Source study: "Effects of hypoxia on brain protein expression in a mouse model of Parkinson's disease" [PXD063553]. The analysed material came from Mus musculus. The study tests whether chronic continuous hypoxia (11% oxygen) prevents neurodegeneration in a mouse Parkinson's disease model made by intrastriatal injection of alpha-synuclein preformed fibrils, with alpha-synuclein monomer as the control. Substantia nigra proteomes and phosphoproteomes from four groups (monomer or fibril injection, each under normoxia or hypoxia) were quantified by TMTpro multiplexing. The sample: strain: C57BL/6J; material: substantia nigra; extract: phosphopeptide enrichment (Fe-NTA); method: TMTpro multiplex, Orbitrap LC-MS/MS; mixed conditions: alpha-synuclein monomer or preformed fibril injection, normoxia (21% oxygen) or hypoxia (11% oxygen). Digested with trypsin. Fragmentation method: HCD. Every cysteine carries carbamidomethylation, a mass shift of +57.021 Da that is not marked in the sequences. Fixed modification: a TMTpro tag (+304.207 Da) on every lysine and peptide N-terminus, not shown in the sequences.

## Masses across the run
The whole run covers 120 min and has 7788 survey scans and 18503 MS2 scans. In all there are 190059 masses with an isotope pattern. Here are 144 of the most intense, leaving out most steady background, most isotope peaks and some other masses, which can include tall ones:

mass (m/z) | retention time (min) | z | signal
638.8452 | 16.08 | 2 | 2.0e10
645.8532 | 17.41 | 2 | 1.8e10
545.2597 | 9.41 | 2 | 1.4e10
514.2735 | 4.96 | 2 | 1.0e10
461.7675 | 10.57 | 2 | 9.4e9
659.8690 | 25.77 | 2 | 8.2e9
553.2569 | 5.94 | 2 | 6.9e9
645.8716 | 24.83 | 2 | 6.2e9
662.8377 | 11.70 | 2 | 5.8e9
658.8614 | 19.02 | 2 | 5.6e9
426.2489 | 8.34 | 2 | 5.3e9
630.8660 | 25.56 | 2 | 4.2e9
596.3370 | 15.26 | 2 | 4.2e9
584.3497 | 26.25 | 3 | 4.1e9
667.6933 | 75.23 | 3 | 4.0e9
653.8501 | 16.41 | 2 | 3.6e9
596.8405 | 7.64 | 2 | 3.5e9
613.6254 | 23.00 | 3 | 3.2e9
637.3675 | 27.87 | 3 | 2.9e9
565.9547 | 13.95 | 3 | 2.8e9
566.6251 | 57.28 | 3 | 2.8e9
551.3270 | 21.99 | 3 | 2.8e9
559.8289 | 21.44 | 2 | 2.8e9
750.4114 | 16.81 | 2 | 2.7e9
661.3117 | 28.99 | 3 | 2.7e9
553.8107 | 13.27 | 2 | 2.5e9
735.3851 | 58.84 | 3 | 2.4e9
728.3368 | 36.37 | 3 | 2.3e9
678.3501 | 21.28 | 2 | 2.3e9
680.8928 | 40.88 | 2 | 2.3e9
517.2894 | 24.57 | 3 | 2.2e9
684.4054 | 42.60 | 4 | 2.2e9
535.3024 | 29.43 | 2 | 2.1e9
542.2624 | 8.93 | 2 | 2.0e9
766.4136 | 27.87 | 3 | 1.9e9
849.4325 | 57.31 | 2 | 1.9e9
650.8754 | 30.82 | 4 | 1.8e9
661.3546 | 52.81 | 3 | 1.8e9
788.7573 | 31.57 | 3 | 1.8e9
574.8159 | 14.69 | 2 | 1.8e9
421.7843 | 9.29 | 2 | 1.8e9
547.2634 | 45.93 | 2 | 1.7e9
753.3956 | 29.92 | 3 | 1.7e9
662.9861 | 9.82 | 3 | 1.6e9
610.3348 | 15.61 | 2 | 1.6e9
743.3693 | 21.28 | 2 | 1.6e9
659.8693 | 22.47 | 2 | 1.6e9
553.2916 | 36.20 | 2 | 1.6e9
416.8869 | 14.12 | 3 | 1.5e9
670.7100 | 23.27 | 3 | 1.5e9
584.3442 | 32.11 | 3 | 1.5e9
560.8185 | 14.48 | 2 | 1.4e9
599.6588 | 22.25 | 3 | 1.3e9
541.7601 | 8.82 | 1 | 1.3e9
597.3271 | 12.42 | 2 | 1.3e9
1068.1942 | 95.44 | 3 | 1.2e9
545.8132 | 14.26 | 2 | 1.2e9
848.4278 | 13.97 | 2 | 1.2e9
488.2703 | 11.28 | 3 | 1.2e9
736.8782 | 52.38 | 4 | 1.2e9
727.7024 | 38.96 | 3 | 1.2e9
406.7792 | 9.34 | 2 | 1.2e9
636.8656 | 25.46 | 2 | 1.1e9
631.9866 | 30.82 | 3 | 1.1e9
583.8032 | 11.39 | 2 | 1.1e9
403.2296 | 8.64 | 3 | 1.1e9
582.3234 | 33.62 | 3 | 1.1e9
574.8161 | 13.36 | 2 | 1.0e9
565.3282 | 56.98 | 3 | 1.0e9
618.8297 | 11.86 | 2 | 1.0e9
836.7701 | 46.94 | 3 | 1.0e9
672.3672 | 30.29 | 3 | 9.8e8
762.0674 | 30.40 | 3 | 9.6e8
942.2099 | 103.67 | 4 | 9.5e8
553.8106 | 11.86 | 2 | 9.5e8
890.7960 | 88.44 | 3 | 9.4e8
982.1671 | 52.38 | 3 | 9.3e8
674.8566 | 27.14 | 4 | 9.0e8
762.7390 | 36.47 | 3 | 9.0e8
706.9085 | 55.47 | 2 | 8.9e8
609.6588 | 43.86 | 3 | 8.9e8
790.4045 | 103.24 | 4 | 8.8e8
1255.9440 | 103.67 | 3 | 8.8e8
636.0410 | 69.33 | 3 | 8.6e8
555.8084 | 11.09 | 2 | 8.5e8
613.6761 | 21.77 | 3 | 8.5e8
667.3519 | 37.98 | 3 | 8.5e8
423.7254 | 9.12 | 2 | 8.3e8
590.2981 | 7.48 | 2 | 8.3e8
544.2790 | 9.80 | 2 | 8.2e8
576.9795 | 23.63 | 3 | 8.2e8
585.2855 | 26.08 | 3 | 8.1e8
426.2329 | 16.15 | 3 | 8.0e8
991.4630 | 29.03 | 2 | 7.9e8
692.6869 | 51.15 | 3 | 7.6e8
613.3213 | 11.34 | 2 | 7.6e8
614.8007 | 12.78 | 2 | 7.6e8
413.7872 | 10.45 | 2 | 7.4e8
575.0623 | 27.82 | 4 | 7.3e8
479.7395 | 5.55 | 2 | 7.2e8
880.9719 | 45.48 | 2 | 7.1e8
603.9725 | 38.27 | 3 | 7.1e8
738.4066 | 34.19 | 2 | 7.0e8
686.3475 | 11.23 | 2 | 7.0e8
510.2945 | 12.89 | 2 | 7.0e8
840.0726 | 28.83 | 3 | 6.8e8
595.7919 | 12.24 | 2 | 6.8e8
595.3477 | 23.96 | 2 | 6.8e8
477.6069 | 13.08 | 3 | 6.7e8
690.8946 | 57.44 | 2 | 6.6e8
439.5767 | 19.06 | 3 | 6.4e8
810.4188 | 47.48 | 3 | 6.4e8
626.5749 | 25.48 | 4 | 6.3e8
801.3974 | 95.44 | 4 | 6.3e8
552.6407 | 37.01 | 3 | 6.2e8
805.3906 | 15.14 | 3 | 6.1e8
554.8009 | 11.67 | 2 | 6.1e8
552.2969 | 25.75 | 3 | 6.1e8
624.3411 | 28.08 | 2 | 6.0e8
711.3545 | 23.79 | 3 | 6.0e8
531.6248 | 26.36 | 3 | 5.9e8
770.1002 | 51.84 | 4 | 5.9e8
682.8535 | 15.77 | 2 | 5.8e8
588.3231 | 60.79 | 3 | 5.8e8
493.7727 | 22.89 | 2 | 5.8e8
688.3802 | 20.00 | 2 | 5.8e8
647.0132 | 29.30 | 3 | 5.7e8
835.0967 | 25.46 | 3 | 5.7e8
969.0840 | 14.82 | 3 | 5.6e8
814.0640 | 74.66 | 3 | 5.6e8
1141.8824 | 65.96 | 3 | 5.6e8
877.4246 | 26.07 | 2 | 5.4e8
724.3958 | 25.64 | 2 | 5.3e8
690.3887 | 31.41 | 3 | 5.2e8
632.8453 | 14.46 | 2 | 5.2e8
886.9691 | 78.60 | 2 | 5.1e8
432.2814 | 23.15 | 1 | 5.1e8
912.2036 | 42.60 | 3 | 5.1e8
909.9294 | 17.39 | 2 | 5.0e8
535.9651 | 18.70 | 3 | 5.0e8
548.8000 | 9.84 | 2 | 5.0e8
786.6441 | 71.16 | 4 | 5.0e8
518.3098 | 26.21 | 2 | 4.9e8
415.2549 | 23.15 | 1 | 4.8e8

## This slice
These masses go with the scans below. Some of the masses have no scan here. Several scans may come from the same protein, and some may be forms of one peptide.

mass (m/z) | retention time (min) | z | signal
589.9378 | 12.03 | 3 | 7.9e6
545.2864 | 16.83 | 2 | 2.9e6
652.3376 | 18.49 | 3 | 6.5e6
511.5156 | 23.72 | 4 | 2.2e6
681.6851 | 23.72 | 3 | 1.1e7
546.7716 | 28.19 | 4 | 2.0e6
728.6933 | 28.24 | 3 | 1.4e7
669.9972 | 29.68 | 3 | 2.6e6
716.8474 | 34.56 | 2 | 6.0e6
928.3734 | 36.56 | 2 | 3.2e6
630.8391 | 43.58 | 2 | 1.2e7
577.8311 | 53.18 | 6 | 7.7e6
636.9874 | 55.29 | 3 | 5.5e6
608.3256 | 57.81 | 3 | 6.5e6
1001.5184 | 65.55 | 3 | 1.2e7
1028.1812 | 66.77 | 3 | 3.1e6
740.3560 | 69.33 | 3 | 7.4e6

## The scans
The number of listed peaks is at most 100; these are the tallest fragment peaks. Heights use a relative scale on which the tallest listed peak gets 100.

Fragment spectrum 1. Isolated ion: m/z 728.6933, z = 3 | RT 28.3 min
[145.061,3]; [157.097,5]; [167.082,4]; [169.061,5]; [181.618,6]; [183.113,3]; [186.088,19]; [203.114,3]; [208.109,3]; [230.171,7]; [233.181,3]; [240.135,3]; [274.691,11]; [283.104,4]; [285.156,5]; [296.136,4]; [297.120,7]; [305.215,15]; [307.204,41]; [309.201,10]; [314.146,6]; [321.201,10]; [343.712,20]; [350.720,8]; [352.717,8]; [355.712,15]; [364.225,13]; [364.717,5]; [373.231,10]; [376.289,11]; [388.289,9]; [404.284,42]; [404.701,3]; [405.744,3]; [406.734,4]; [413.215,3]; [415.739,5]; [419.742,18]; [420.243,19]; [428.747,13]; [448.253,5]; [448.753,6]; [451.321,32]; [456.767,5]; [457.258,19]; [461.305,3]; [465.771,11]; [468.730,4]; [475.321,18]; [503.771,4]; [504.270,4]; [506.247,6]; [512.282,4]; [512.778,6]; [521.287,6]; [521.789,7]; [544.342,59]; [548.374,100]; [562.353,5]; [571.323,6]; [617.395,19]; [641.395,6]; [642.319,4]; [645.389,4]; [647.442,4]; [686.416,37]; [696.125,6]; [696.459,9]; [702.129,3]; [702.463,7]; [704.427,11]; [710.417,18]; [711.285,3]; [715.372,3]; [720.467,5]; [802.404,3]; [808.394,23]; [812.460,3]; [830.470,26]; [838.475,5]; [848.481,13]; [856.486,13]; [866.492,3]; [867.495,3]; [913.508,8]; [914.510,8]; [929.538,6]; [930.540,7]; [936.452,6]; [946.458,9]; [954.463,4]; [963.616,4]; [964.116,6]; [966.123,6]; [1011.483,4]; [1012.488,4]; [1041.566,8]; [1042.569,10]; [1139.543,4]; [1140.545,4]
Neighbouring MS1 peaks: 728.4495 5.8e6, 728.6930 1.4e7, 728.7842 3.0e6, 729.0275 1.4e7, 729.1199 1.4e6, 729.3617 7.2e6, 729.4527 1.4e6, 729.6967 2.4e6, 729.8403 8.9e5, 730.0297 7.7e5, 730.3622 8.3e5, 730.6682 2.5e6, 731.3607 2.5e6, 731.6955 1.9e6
What each peak is:
m/z 451.321: y1
m/z 548.374: y2
m/z 274.691: y2²⁺
m/z 715.372: y3
m/z 802.404: y4
m/z 946.458: y6
m/z 404.284: b1
m/z 475.321: b2
m/z 642.319: b3
m/z 954.463: b6
m/z 1011.483: b7
m/z 1139.543: b8
m/z 617.395: y3-H3PO4
m/z 309.201: y3-H3PO4²⁺
m/z 704.427: y4-H3PO4
m/z 352.717: y4-H3PO4²⁺
m/z 848.481: y6-H3PO4
m/z 544.342: b3-H3PO4
m/z 641.395: b4-H3PO4
m/z 808.394: b5-H2O
m/z 856.486: b6-H3PO4
m/z 936.452: b6-H2O
m/z 913.508: b7-H3PO4
m/z 1041.566: b8-H3PO4
m/z 376.289: a1
m/z 145.061: internal-GS
m/z 157.097: internal-VG
m/z 186.088: internal-QG
m/z 285.156: internal-GQV
m/z 314.146: internal-QGQ
m/z 413.215: internal-QGQV
m/z 305.215: whole tag
m/z 914.510: b7-H3PO4 isotope
m/z 1012.488: b7 isotope
m/z 1042.569: b8-H3PO4 isotope
m/z 1140.545: b8 isotope
Putative peptide: VAS(ph)PSQGQVGSSS(ph)PK
How sure: 0.99
Protein: Plakophilin-4 (Pkp4, Q68FH0)

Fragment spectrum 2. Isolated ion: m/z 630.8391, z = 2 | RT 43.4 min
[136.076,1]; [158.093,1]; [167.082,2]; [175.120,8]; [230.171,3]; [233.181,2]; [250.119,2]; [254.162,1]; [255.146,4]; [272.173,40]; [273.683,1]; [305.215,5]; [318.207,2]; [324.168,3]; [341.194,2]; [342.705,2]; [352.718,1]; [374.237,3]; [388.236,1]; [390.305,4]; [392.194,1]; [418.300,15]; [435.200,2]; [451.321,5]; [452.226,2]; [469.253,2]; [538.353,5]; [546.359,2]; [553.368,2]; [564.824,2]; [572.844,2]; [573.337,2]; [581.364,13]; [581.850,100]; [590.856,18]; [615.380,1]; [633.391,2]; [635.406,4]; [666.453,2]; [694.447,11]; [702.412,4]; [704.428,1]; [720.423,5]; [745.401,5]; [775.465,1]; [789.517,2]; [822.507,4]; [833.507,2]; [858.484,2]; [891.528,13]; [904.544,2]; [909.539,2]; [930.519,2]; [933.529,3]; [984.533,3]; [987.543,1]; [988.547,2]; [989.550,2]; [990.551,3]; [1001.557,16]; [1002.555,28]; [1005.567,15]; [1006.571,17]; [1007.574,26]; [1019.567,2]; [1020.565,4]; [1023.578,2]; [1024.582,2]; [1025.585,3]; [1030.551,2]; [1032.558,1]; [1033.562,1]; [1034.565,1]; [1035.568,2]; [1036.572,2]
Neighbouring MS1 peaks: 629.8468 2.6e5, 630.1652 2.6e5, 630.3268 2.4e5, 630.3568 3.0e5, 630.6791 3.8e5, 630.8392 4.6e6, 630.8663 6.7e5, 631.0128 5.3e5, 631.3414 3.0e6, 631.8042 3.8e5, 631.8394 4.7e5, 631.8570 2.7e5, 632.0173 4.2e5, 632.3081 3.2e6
What each peak is:
m/z 175.120: y1
m/z 272.173: y2
m/z 418.300: b1
m/z 581.364: b2
m/z 694.447: b3
m/z 822.507: b4
m/z 158.093: y1-NH3
m/z 254.162: y2-H2O
m/z 255.146: y2-NH3
m/z 341.194: y3-H3PO4
m/z 469.253: y4-H3PO4
m/z 745.401: y6-H3PO4
m/z 891.528: b5-H3PO4
m/z 390.305: a1
m/z 553.368: a2
m/z 666.453: a3
m/z 581.850: parent-H3PO4²⁺
m/z 136.076: imm(Y)
m/z 305.215: whole tag
Putative peptide: LYLQS(ph)PR
How sure: 0.99
Protein: Plakophilin-4 (Pkp4, Q68FH0)

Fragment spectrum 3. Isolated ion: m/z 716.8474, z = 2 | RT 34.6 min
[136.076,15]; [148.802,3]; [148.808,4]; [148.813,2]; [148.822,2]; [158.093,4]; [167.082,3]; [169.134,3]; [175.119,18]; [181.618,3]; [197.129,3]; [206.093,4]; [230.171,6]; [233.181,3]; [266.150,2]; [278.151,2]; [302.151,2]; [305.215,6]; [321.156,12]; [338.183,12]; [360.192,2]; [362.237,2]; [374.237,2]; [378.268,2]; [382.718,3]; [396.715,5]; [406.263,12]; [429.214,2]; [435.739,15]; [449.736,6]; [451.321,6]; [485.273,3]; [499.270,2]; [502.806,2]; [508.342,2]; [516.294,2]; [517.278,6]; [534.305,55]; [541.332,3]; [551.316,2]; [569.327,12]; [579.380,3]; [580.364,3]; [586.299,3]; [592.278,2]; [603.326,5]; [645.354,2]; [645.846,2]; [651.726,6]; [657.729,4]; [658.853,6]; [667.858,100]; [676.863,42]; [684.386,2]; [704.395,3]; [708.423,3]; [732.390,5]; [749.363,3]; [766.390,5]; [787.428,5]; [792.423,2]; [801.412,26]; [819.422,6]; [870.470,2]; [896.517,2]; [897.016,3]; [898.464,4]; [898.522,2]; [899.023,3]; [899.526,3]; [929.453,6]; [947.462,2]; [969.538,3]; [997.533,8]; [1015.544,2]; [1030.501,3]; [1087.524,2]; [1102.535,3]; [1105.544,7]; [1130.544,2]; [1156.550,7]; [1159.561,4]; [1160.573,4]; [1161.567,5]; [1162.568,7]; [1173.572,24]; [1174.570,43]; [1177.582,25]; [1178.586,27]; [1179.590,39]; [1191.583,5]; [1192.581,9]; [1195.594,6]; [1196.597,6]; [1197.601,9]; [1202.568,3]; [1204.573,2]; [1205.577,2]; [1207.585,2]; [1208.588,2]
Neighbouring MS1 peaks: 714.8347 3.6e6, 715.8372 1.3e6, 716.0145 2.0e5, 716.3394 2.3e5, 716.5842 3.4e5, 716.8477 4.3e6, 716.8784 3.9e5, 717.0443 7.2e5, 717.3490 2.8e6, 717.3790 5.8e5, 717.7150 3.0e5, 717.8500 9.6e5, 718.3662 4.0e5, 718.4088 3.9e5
What each peak is:
m/z 175.119: y1
m/z 338.183: y2
m/z 534.305: y4
m/z 406.263: b1
m/z 569.327: b2
m/z 732.390: b3
m/z 158.093: y1-NH3
m/z 321.156: y2-NH3
m/z 516.294: y4-H2O
m/z 517.278: y4-NH3
m/z 603.326: y5-H3PO4
m/z 766.390: y6-H3PO4
m/z 929.453: y7-H3PO4
m/z 551.316: b2-H2O
m/z 801.412: b4-H3PO4
m/z 898.464: b5-H3PO4
m/z 997.533: b6-H3PO4
m/z 378.268: a1
m/z 541.332: a2
m/z 704.395: a3
m/z 667.858: parent-H3PO4²⁺
m/z 169.134: internal-PV-CO
m/z 197.129: internal-PV
m/z 360.192: internal-PVY
m/z 136.076: imm(Y)
m/z 305.215: whole tag
Putative peptide: TYYS(ph)PVYR
How sure: 0.99
Protein: Plakophilin-4 (Pkp4, Q68FH0)

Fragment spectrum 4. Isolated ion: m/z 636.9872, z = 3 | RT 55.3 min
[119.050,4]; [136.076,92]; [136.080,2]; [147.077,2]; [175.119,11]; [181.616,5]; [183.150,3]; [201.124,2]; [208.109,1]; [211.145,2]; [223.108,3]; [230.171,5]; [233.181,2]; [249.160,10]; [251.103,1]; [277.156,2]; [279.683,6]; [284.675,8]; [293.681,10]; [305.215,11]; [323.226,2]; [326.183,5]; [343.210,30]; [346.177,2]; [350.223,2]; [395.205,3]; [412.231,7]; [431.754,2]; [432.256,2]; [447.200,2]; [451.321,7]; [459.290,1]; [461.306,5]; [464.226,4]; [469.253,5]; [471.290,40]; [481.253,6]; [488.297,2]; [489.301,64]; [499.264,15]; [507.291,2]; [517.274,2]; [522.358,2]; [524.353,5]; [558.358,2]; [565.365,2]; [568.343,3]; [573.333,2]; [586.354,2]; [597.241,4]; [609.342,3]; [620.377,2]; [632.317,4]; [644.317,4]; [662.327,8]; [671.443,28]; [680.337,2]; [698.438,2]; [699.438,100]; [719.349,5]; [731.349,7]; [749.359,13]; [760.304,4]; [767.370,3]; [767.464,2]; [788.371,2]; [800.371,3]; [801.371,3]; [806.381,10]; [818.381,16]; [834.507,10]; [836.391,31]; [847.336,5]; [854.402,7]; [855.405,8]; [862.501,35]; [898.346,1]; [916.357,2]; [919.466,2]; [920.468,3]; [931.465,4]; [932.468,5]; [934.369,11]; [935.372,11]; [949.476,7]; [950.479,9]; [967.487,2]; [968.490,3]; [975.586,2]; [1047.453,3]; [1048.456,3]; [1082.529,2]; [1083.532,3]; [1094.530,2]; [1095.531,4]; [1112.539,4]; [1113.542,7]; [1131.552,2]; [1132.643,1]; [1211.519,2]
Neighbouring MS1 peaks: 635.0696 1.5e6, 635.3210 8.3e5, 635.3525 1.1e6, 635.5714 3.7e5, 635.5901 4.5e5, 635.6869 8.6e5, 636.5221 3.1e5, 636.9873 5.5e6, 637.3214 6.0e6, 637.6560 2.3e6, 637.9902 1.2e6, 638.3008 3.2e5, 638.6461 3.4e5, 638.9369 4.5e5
What each peak is:
m/z 175.119: y1
m/z 343.210: y3
m/z 597.241: y5
m/z 760.304: y6
m/z 847.336: y7
m/z 934.369: y8
m/z 1047.453: y9
m/z 489.301: b2
m/z 586.354: b3
m/z 699.438: b4
m/z 862.501: b5
m/z 975.586: b6
m/z 326.183: y3-NH3
m/z 412.231: y4-H3PO4
m/z 499.264: y5-H3PO4
m/z 662.327: y6-H3PO4
m/z 749.359: y7-H3PO4
m/z 836.391: y8-H3PO4
m/z 916.357: y8-H2O
m/z 949.476: y9-H3PO4
m/z 1112.539: y10-H3PO4
m/z 471.290: b2-H2O
m/z 568.343: b3-H2O
m/z 461.306: a2
m/z 558.358: a3
m/z 671.443: a4
m/z 834.507: a5
m/z 183.150: internal-PI-CO
m/z 201.124: internal-IS
m/z 211.145: internal-PI
m/z 223.108: internal-SY-CO
m/z 249.160: internal-IY-CO
m/z 251.103: internal-SY
m/z 277.156: internal-IY
m/z 136.076: imm(Y)
m/z 305.215: whole tag
m/z 935.372: y8 isotope
m/z 1048.456: y9 isotope
Putative peptide: PSPIYISSYSS(ph)PAR
How sure: 0.95
Protein: Plakophilin-4 (Pkp4, Q68FH0)

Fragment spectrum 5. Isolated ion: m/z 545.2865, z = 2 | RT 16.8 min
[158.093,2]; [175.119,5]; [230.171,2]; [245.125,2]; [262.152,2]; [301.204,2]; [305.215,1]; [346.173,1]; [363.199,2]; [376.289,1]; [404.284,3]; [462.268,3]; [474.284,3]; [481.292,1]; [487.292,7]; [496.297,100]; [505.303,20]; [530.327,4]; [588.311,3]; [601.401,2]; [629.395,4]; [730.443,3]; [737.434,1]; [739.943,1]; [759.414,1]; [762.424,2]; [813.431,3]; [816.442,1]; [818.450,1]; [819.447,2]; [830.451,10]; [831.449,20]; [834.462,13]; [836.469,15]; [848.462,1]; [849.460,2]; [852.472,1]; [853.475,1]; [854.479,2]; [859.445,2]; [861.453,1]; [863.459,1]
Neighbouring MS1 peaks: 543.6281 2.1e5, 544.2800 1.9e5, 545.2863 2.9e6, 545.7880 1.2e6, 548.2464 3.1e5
What each peak is:
m/z 175.119: y1
m/z 262.152: y2
m/z 363.199: y3
m/z 462.268: y4
m/z 404.284: b1
m/z 158.093: y1-NH3
m/z 245.125: y2-NH3
m/z 346.173: y3-NH3
m/z 588.311: y6-H3PO4
m/z 530.327: b3-H3PO4
m/z 629.395: b4-H3PO4
m/z 730.443: b5-H3PO4
m/z 376.289: a1
m/z 496.297: parent-H3PO4²⁺
m/z 305.215: whole tag
Putative peptide: VGS(ph)VTSR
How sure: 0.90
Protein: Plakophilin-4 (Pkp4, Q68FH0)

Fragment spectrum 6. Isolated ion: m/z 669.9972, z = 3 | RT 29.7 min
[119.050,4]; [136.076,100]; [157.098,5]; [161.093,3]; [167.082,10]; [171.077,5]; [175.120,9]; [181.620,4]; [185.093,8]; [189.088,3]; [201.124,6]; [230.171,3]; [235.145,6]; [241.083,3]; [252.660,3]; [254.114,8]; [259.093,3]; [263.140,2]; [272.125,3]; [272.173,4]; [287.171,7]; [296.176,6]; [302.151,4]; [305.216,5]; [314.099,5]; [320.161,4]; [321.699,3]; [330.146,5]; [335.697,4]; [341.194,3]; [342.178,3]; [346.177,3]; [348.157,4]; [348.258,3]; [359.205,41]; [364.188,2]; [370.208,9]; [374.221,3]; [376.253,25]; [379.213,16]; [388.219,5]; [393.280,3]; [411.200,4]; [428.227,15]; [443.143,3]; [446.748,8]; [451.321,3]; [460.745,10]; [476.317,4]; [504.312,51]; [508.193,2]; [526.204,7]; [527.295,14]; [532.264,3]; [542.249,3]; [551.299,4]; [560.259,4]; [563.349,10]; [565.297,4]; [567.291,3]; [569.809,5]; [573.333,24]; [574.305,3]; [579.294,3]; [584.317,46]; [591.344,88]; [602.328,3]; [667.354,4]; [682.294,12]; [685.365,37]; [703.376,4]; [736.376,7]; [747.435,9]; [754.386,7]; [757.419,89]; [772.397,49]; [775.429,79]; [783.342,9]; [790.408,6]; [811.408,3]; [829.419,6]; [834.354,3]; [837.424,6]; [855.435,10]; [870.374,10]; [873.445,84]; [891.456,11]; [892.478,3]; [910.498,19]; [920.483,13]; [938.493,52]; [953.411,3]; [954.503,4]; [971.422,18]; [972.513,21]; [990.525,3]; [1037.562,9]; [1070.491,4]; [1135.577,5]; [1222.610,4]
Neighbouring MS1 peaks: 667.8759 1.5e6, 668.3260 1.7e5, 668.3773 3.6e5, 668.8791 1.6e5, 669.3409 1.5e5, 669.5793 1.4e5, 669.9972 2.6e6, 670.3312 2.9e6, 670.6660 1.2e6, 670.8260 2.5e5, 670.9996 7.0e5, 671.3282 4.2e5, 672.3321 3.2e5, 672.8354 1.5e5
What each peak is:
m/z 175.120: y1
m/z 359.205: y3
m/z 526.204: y4
m/z 682.294: y6
m/z 783.342: y7
m/z 870.374: y8
m/z 971.422: y9
m/z 1070.491: y10
m/z 376.253: b1
m/z 504.312: b2
m/z 591.344: b3
m/z 775.429: b5
m/z 938.493: b6
m/z 1037.562: b7
m/z 341.194: y3-H2O
m/z 342.178: y3-NH3
m/z 428.227: y4-H3PO4
m/z 508.193: y4-H2O
m/z 527.295: y5-H3PO4
m/z 584.317: y6-H3PO4
m/z 685.365: y7-H3PO4
m/z 772.397: y8-H3PO4
m/z 873.445: y9-H3PO4
m/z 953.411: y9-H2O
m/z 972.513: y10-H3PO4
m/z 1135.577: y11-H3PO4
m/z 1222.610: y12-H3PO4
m/z 573.333: b3-H2O
m/z 757.419: b5-H2O
m/z 920.483: b6-H2O
m/z 348.258: a1
m/z 476.317: a2
m/z 563.349: a3
m/z 747.435: a5
m/z 910.498: a6
m/z 157.098: internal-GV
m/z 161.093: internal-TS-CO
m/z 167.082: internal-SP-H2O
m/z 171.077: internal-TS-H2O
m/z 185.093: internal-SP
m/z 189.088: internal-TS
m/z 201.124: internal-VT
m/z 235.145: internal-YV-CO
m/z 254.114: internal-SPS-H2O
m/z 263.140: internal-YV
m/z 272.125: internal-SPS
m/z 330.146: internal-PSY-H2O
m/z 346.177: internal-YVT-H2O
m/z 348.157: internal-PSY
m/z 364.188: internal-YVT
m/z 136.076: imm(Y)
m/z 305.216: whole tag
Putative peptide: AQSPSYVTSTGVS(ph)PSR
How sure: 0.99
Protein: Plakophilin-4 (Pkp4, Q68FH0)

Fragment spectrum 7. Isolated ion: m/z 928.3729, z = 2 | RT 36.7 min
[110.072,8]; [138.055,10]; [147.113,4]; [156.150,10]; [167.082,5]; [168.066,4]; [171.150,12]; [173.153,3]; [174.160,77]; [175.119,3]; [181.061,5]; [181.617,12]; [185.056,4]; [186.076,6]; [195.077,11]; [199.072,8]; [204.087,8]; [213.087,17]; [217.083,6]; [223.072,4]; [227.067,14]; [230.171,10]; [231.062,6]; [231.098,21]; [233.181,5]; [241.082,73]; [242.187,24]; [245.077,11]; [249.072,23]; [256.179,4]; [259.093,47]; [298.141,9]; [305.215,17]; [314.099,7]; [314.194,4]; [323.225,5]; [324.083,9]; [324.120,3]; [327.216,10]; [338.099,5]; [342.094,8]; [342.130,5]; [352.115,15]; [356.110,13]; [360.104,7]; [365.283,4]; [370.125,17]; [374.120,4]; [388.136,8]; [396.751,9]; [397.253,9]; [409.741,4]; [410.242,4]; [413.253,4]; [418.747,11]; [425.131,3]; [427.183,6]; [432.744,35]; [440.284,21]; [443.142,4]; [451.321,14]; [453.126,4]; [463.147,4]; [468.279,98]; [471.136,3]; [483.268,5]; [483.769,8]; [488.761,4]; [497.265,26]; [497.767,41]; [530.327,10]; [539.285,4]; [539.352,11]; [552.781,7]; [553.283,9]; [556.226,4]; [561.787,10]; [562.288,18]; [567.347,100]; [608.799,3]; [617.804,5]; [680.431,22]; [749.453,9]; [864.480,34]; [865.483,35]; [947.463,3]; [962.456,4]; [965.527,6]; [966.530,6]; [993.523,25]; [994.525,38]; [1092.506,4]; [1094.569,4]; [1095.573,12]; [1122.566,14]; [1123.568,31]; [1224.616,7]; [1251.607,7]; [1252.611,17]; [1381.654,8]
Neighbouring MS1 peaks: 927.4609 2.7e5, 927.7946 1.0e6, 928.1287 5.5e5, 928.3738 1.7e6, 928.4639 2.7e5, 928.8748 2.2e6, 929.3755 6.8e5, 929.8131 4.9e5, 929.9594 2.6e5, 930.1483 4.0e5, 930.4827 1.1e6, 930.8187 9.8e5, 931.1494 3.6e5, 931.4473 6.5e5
What each peak is:
m/z 249.072: y2
m/z 468.279: b1
m/z 567.347: b2
m/z 680.431: b3
m/z 962.456: b5
m/z 231.062: y2-H2O
m/z 360.104: y3-H2O
m/z 749.453: b4-H3PO4
m/z 864.480: b5-H3PO4
m/z 993.523: b6-H3PO4
m/z 1122.566: b7-H3PO4
m/z 1251.607: b8-H3PO4
m/z 440.284: a1
m/z 539.352: a2
m/z 356.110: internal-DEE-H2O
m/z 370.125: internal-EEE-H2O
m/z 374.120: internal-DEE
m/z 388.136: internal-EEE
m/z 305.215: whole tag
m/z 865.483: b5-H3PO4 isotope
Putative peptide: YVIS(ph)DEEEEEDD
How sure: 0.99
Protein: RNA polymerase-associated protein LEO1 (Leo1, Q5XJE5)

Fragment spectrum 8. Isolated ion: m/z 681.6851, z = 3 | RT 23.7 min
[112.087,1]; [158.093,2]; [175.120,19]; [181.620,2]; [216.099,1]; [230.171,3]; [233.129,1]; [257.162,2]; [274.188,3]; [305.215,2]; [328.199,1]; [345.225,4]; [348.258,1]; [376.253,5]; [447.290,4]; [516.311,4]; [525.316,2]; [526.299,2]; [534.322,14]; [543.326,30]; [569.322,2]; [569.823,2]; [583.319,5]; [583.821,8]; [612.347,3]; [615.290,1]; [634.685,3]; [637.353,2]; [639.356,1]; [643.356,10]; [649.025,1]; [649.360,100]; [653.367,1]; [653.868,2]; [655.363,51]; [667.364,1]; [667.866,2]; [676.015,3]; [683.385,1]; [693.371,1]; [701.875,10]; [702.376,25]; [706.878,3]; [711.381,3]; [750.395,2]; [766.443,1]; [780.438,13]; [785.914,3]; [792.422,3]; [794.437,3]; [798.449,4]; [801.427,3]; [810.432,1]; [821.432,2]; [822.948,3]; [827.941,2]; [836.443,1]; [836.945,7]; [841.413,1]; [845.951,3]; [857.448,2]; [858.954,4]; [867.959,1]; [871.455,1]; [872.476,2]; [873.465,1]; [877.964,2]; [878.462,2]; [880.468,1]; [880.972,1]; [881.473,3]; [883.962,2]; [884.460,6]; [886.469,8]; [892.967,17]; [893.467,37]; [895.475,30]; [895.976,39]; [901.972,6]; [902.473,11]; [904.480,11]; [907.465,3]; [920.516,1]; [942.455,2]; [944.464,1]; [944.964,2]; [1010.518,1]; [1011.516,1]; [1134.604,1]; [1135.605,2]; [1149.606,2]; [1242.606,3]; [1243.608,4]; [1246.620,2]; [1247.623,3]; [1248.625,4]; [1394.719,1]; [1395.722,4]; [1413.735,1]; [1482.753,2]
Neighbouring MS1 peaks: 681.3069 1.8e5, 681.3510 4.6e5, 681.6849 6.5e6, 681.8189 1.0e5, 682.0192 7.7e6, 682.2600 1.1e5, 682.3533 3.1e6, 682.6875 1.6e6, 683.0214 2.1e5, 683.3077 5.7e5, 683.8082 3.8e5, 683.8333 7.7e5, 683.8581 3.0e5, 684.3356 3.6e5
What each peak is:
m/z 175.120: y1
m/z 274.188: y2
m/z 345.225: y3
m/z 543.326: y5
m/z 376.253: b1
m/z 447.290: b2
m/z 534.322: b3
m/z 794.437: b5
m/z 881.473: b6
m/z 583.319: b8²⁺
m/z 667.364: b10²⁺
m/z 158.093: y1-NH3
m/z 257.162: y2-NH3
m/z 328.199: y3-NH3
m/z 525.316: y5-H2O
m/z 526.299: y5-NH3
m/z 612.347: y6-H3PO4
m/z 683.385: y7-H3PO4
m/z 780.438: y8-H3PO4
m/z 516.311: b3-H2O
m/z 701.875: b11-H3PO4²⁺
m/z 750.395: b12-H3PO4²⁺
m/z 836.443: b14-H3PO4²⁺
m/z 348.258: a1
m/z 766.443: a5
m/z 649.025: parent-H3PO4³⁺
m/z 676.015: parent-NH3³⁺
m/z 112.087: imm(R-NH3)
m/z 305.215: whole tag
m/z 583.821: b8²⁺ isotope
Putative peptide: AASPYSQRPAS(ph)PTAVR
How sure: 0.99
Protein: Plakophilin-4 (Pkp4, Q68FH0)

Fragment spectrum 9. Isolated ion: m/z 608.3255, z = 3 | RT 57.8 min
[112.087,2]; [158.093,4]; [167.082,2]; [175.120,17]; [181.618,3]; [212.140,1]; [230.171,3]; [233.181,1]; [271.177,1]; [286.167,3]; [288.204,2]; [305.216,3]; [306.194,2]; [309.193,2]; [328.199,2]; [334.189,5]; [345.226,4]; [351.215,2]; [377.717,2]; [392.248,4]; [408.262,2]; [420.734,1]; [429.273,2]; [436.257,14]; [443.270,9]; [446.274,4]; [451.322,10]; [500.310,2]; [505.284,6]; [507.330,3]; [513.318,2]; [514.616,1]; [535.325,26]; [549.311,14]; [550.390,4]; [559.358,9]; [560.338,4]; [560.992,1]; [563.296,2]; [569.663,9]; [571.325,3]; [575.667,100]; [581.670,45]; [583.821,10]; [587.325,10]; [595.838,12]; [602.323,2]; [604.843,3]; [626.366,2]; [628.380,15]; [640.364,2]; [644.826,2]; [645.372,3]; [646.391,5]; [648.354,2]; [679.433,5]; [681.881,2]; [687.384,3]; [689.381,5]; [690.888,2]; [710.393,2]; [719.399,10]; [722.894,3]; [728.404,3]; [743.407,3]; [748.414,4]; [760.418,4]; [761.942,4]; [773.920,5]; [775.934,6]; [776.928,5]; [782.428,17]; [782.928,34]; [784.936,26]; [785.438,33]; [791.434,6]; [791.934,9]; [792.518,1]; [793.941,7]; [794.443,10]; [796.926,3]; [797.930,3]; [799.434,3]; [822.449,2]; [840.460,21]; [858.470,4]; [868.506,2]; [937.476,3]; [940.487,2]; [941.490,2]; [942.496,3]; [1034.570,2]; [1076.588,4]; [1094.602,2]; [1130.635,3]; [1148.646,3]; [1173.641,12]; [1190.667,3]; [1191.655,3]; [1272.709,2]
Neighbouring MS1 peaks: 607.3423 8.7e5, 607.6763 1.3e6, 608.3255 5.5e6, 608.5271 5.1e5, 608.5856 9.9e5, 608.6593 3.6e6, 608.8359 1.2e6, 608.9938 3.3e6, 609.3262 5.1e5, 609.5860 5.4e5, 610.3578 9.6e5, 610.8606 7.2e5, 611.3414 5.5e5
What each peak is:
m/z 175.120: y1
m/z 288.204: y2
m/z 345.226: y3
m/z 446.274: y4
m/z 559.358: y5
m/z 644.826: y11²⁺
m/z 436.257: b1
m/z 535.325: b2
m/z 443.270: b5²⁺
m/z 549.311: b7²⁺
m/z 158.093: y1-NH3
m/z 271.177: y2-NH3
m/z 328.199: y3-NH3
m/z 628.380: y6-H3PO4
m/z 743.407: y7-H3PO4
m/z 840.460: y8-H3PO4
m/z 420.734: y8-H3PO4²⁺
m/z 1190.667: y11-H3PO4
m/z 595.838: y11-H3PO4²⁺
m/z 645.372: y12-H3PO4²⁺
m/z 868.506: b5-NH3
m/z 583.821: b8-H3PO4²⁺
m/z 640.364: b9-H3PO4²⁺
m/z 690.888: b10-H3PO4²⁺
m/z 719.399: b11-H3PO4²⁺
m/z 775.934: b12-H3PO4²⁺
m/z 408.262: a1
m/z 507.330: a2
m/z 575.667: parent-H3PO4³⁺
m/z 602.323: parent-H2O³⁺
m/z 351.215: internal-PPR
m/z 563.296: internal-PPRPD
m/z 112.087: imm(R-NH3)
m/z 305.216: whole tag
Putative peptide: MVPPRPDS(ph)LTGLR
How sure: 0.99
Protein: Plakophilin-4 (Pkp4, Q68FH0)

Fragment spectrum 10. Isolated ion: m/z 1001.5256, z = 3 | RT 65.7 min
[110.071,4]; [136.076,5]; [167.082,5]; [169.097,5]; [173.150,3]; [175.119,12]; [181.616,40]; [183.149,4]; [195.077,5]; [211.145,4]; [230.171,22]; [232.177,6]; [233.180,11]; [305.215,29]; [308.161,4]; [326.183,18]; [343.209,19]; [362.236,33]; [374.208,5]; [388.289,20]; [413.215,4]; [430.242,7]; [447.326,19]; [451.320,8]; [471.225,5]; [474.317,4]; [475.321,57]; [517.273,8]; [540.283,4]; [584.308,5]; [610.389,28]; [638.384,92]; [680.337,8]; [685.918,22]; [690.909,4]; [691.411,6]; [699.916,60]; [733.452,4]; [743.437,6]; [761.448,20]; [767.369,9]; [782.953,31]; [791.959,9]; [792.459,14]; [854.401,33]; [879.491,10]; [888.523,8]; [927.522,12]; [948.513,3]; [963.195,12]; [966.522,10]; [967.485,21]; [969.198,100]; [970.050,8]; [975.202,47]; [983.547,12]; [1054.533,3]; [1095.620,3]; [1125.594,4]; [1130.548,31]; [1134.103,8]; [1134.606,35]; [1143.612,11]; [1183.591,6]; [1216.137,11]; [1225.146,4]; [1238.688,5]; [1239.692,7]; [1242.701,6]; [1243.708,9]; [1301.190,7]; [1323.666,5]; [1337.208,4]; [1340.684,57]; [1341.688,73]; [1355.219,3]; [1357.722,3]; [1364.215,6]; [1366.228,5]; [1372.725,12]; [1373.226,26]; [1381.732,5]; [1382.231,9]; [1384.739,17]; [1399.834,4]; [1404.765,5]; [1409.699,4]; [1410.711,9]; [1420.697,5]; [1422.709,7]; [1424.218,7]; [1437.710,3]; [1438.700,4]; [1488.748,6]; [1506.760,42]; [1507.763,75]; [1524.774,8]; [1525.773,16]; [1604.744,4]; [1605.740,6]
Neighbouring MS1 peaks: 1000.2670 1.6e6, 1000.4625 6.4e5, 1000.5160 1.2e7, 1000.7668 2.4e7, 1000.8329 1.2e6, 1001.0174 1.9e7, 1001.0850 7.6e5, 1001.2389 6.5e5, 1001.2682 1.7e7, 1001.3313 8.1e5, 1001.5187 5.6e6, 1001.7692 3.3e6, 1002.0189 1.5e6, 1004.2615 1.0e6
What each peak is:
m/z 175.119: y1
m/z 343.209: y3
m/z 430.242: y4
m/z 517.273: y5
m/z 680.337: y6
m/z 767.369: y7
m/z 854.401: y8
m/z 967.485: y9
m/z 1130.548: y10
m/z 1340.684: y12
m/z 1604.744: y14
m/z 362.236: b1
m/z 475.321: b2
m/z 638.384: b3
m/z 792.459: b5
m/z 879.491: b6
m/z 966.522: b7
m/z 699.916: b8²⁺
m/z 326.183: y3-NH3
m/z 413.215: y4-NH3
m/z 1323.666: y12-NH3
m/z 1409.699: y13-H3PO4
m/z 1506.760: y14-H3PO4
m/z 1134.103: y19-H3PO4²⁺
m/z 948.513: b7-H2O
m/z 690.909: b8-H2O²⁺
m/z 782.953: b10-H3PO4²⁺
m/z 447.326: a2
m/z 610.389: a3
m/z 169.097: internal-PA
m/z 183.149: internal-PI-CO
m/z 211.145: internal-PI
m/z 374.208: internal-LYP
m/z 761.448: internal-PGSSK
m/z 136.076: imm(Y)
m/z 305.215: whole tag
m/z 691.411: b8-H2O²⁺ isotope
m/z 1341.688: y12 isotope
m/z 1507.763: y14-H3PO4 isotope
m/z 1605.740: y14 isotope
Putative peptide: GLYPGSSKPS(ph)PIYISSYSSPAR
How sure: 0.99
Protein: Plakophilin-4 (Pkp4, Q68FH0)

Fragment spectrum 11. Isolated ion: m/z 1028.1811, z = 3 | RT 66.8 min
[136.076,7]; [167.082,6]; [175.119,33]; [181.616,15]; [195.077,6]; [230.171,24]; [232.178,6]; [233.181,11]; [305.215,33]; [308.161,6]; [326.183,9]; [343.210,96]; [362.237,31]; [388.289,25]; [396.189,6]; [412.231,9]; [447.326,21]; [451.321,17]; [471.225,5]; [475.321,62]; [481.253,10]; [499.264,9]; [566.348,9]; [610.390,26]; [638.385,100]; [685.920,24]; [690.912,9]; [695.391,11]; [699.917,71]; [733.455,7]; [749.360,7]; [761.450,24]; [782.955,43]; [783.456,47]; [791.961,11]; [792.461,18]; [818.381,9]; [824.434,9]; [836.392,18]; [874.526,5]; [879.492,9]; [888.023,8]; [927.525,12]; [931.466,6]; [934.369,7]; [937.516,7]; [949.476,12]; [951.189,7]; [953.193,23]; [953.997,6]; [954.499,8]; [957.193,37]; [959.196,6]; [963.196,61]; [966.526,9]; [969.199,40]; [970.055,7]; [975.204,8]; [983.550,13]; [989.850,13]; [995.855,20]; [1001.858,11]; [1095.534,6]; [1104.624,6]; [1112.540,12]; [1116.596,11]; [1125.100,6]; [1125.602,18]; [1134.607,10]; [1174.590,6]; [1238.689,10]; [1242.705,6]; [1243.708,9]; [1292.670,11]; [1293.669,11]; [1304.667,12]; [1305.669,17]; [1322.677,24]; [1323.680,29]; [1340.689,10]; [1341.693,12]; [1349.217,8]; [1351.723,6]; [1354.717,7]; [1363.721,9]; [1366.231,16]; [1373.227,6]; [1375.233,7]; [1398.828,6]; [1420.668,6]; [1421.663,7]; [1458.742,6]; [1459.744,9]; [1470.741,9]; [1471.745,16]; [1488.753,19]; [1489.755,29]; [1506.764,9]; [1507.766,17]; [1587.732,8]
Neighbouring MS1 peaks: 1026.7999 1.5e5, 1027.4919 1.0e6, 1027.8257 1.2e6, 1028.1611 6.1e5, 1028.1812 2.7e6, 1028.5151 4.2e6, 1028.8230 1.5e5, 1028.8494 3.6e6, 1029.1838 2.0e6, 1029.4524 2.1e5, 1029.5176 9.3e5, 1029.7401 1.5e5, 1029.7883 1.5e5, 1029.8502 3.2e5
Against scan 10, this peptide measures about 79.97 Da heavier. The peaks in common include that scan's b2, b3, b5, b6, b7, b8²⁺, y1 and y3. Shifted by that mass: that scan's y8 to 934.369.
What each peak is:
m/z 175.119: y1
m/z 343.210: y3
m/z 934.369: y8
m/z 362.237: b1
m/z 475.321: b2
m/z 638.385: b3
m/z 792.461: b5
m/z 879.492: b6
m/z 966.526: b7
m/z 1398.828: b8
m/z 699.917: b8²⁺
m/z 326.183: y3-NH3
m/z 412.231: y4-H3PO4
m/z 499.264: y5-H3PO4
m/z 749.360: y7-H3PO4
m/z 836.392: y8-H3PO4
m/z 949.476: y9-H3PO4
m/z 1112.540: y10-H3PO4
m/z 1322.677: y12-H3PO4
m/z 690.912: b8-H2O²⁺
m/z 782.955: b10-H3PO4²⁺
m/z 888.023: b12-H3PO4²⁺
m/z 447.326: a2
m/z 610.390: a3
m/z 761.450: internal-PGSSK
m/z 136.076: imm(Y)
m/z 305.215: whole tag
m/z 783.456: b10-H3PO4²⁺ isotope
m/z 1323.680: y12-H3PO4 isotope
Putative peptide: GLYPGSSKPS(ph)PIYISSYSS(ph)PAR
How sure: 0.95
Protein: Plakophilin-4 (Pkp4, Q68FH0)

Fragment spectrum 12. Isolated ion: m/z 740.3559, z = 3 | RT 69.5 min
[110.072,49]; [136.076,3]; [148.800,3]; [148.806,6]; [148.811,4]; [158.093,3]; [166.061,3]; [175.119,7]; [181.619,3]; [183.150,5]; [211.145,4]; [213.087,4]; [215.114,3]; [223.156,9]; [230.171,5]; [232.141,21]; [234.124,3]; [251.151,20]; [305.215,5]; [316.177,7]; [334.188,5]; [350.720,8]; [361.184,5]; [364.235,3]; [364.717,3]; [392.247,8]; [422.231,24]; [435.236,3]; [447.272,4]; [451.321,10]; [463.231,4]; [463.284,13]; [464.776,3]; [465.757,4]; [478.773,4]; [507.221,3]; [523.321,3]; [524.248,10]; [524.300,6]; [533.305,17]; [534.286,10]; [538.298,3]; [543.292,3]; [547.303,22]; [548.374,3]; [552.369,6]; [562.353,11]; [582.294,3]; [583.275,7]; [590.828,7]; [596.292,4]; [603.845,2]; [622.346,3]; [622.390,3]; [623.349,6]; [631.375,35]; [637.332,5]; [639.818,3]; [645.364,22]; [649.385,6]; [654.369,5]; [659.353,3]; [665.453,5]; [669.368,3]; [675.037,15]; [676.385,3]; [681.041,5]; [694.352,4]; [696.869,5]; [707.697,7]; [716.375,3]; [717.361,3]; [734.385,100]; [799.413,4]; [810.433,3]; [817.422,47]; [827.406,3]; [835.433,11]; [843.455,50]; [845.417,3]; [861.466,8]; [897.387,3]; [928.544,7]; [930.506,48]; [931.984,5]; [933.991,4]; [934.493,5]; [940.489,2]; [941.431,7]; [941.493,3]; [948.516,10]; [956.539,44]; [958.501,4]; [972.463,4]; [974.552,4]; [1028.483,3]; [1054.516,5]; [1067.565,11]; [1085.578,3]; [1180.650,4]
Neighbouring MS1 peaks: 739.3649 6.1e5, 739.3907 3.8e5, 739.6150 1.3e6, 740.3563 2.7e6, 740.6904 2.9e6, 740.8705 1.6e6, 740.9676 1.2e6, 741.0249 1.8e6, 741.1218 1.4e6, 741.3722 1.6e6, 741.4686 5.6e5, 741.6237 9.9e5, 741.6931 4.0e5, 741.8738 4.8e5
What each peak is:
m/z 175.119: y1
m/z 232.141: y2
m/z 361.184: y3
m/z 524.248: y4
m/z 637.332: y5
m/z 734.385: y6
m/z 1028.483: y8
m/z 583.275: y9²⁺
m/z 639.818: y10²⁺
m/z 392.247: b1
m/z 463.284: b2
m/z 562.353: b3
m/z 941.431: b6
m/z 1054.516: b7
m/z 596.292: b8²⁺
m/z 158.093: y1-NH3
m/z 215.114: y2-NH3
m/z 507.221: y4-NH3
m/z 716.375: y6-H2O
m/z 717.361: y6-NH3
m/z 817.422: y7-H3PO4
m/z 897.387: y7-H2O
m/z 930.506: y8-H3PO4
m/z 465.757: y8-H3PO4²⁺
m/z 1067.565: y9-H3PO4
m/z 534.286: y9-H3PO4²⁺
m/z 1180.650: y10-H3PO4
m/z 590.828: y10-H3PO4²⁺
m/z 696.869: y12-H3PO4²⁺
m/z 631.375: b4-H3PO4
m/z 843.455: b6-H3PO4
m/z 956.539: b7-H3PO4
m/z 547.303: b8-H3PO4²⁺
m/z 603.845: b9-H3PO4²⁺
m/z 694.352: b10-H3PO4²⁺
m/z 799.413: b12-H3PO4²⁺
m/z 707.697: parent-H3PO4³⁺
m/z 183.150: internal-PI-CO
m/z 211.145: internal-PI
m/z 213.087: internal-PD
m/z 223.156: internal-LH-CO
m/z 251.151: internal-LH
m/z 364.235: internal-LHI
m/z 463.231: internal-PDLH
m/z 110.072: imm(H)
m/z 136.076: imm(Y)
m/z 305.215: whole tag
Putative peptide: SAVS(ph)PDLHIT(ph)PIYEGR
How sure: 0.99
Protein: Plakophilin-4 (Pkp4, Q68FH0)

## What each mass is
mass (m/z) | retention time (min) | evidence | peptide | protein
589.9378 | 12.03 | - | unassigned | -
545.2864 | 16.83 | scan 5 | VGS(ph)VTSR | Pkp4
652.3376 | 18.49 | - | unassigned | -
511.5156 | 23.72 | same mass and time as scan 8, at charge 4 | AASPYSQRPAS(ph)PTAVR | Pkp4
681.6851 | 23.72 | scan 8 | AASPYSQRPAS(ph)PTAVR | Pkp4
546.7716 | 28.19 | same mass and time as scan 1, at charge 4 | VAS(ph)PSQGQVGSSS(ph)PK | Pkp4
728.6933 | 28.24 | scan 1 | VAS(ph)PSQGQVGSSS(ph)PK | Pkp4
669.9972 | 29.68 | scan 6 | AQSPSYVTSTGVS(ph)PSR | Pkp4
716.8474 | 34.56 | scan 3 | TYYS(ph)PVYR | Pkp4
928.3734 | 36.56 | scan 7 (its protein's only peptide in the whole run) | YVIS(ph)DEEEEEDD | Leo1 (rests on one peptide)
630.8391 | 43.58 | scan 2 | LYLQS(ph)PR | Pkp4
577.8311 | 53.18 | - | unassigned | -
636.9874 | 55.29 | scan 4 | PSPIYISSYSS(ph)PAR | Pkp4
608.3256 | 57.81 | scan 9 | MVPPRPDS(ph)LTGLR | Pkp4
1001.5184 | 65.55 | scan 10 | GLYPGSSKPS(ph)PIYISSYSSPAR | Pkp4
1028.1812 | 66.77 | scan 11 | GLYPGSSKPS(ph)PIYISSYSS(ph)PAR | Pkp4
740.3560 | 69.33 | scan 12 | SAVS(ph)PDLHIT(ph)PIYEGR | Pkp4

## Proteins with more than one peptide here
- Scans 1, 2, 3, 4, 5, 6, 8, 9, 10, 11 and 12: 10 peptides of Plakophilin-4 (Pkp4, Q68FH0). These scans cover residues 218-233, 270-285, 287-293, 324-338, 374-386, 402-425, 1081-1102 and 1129-1135 of its 1190 residues.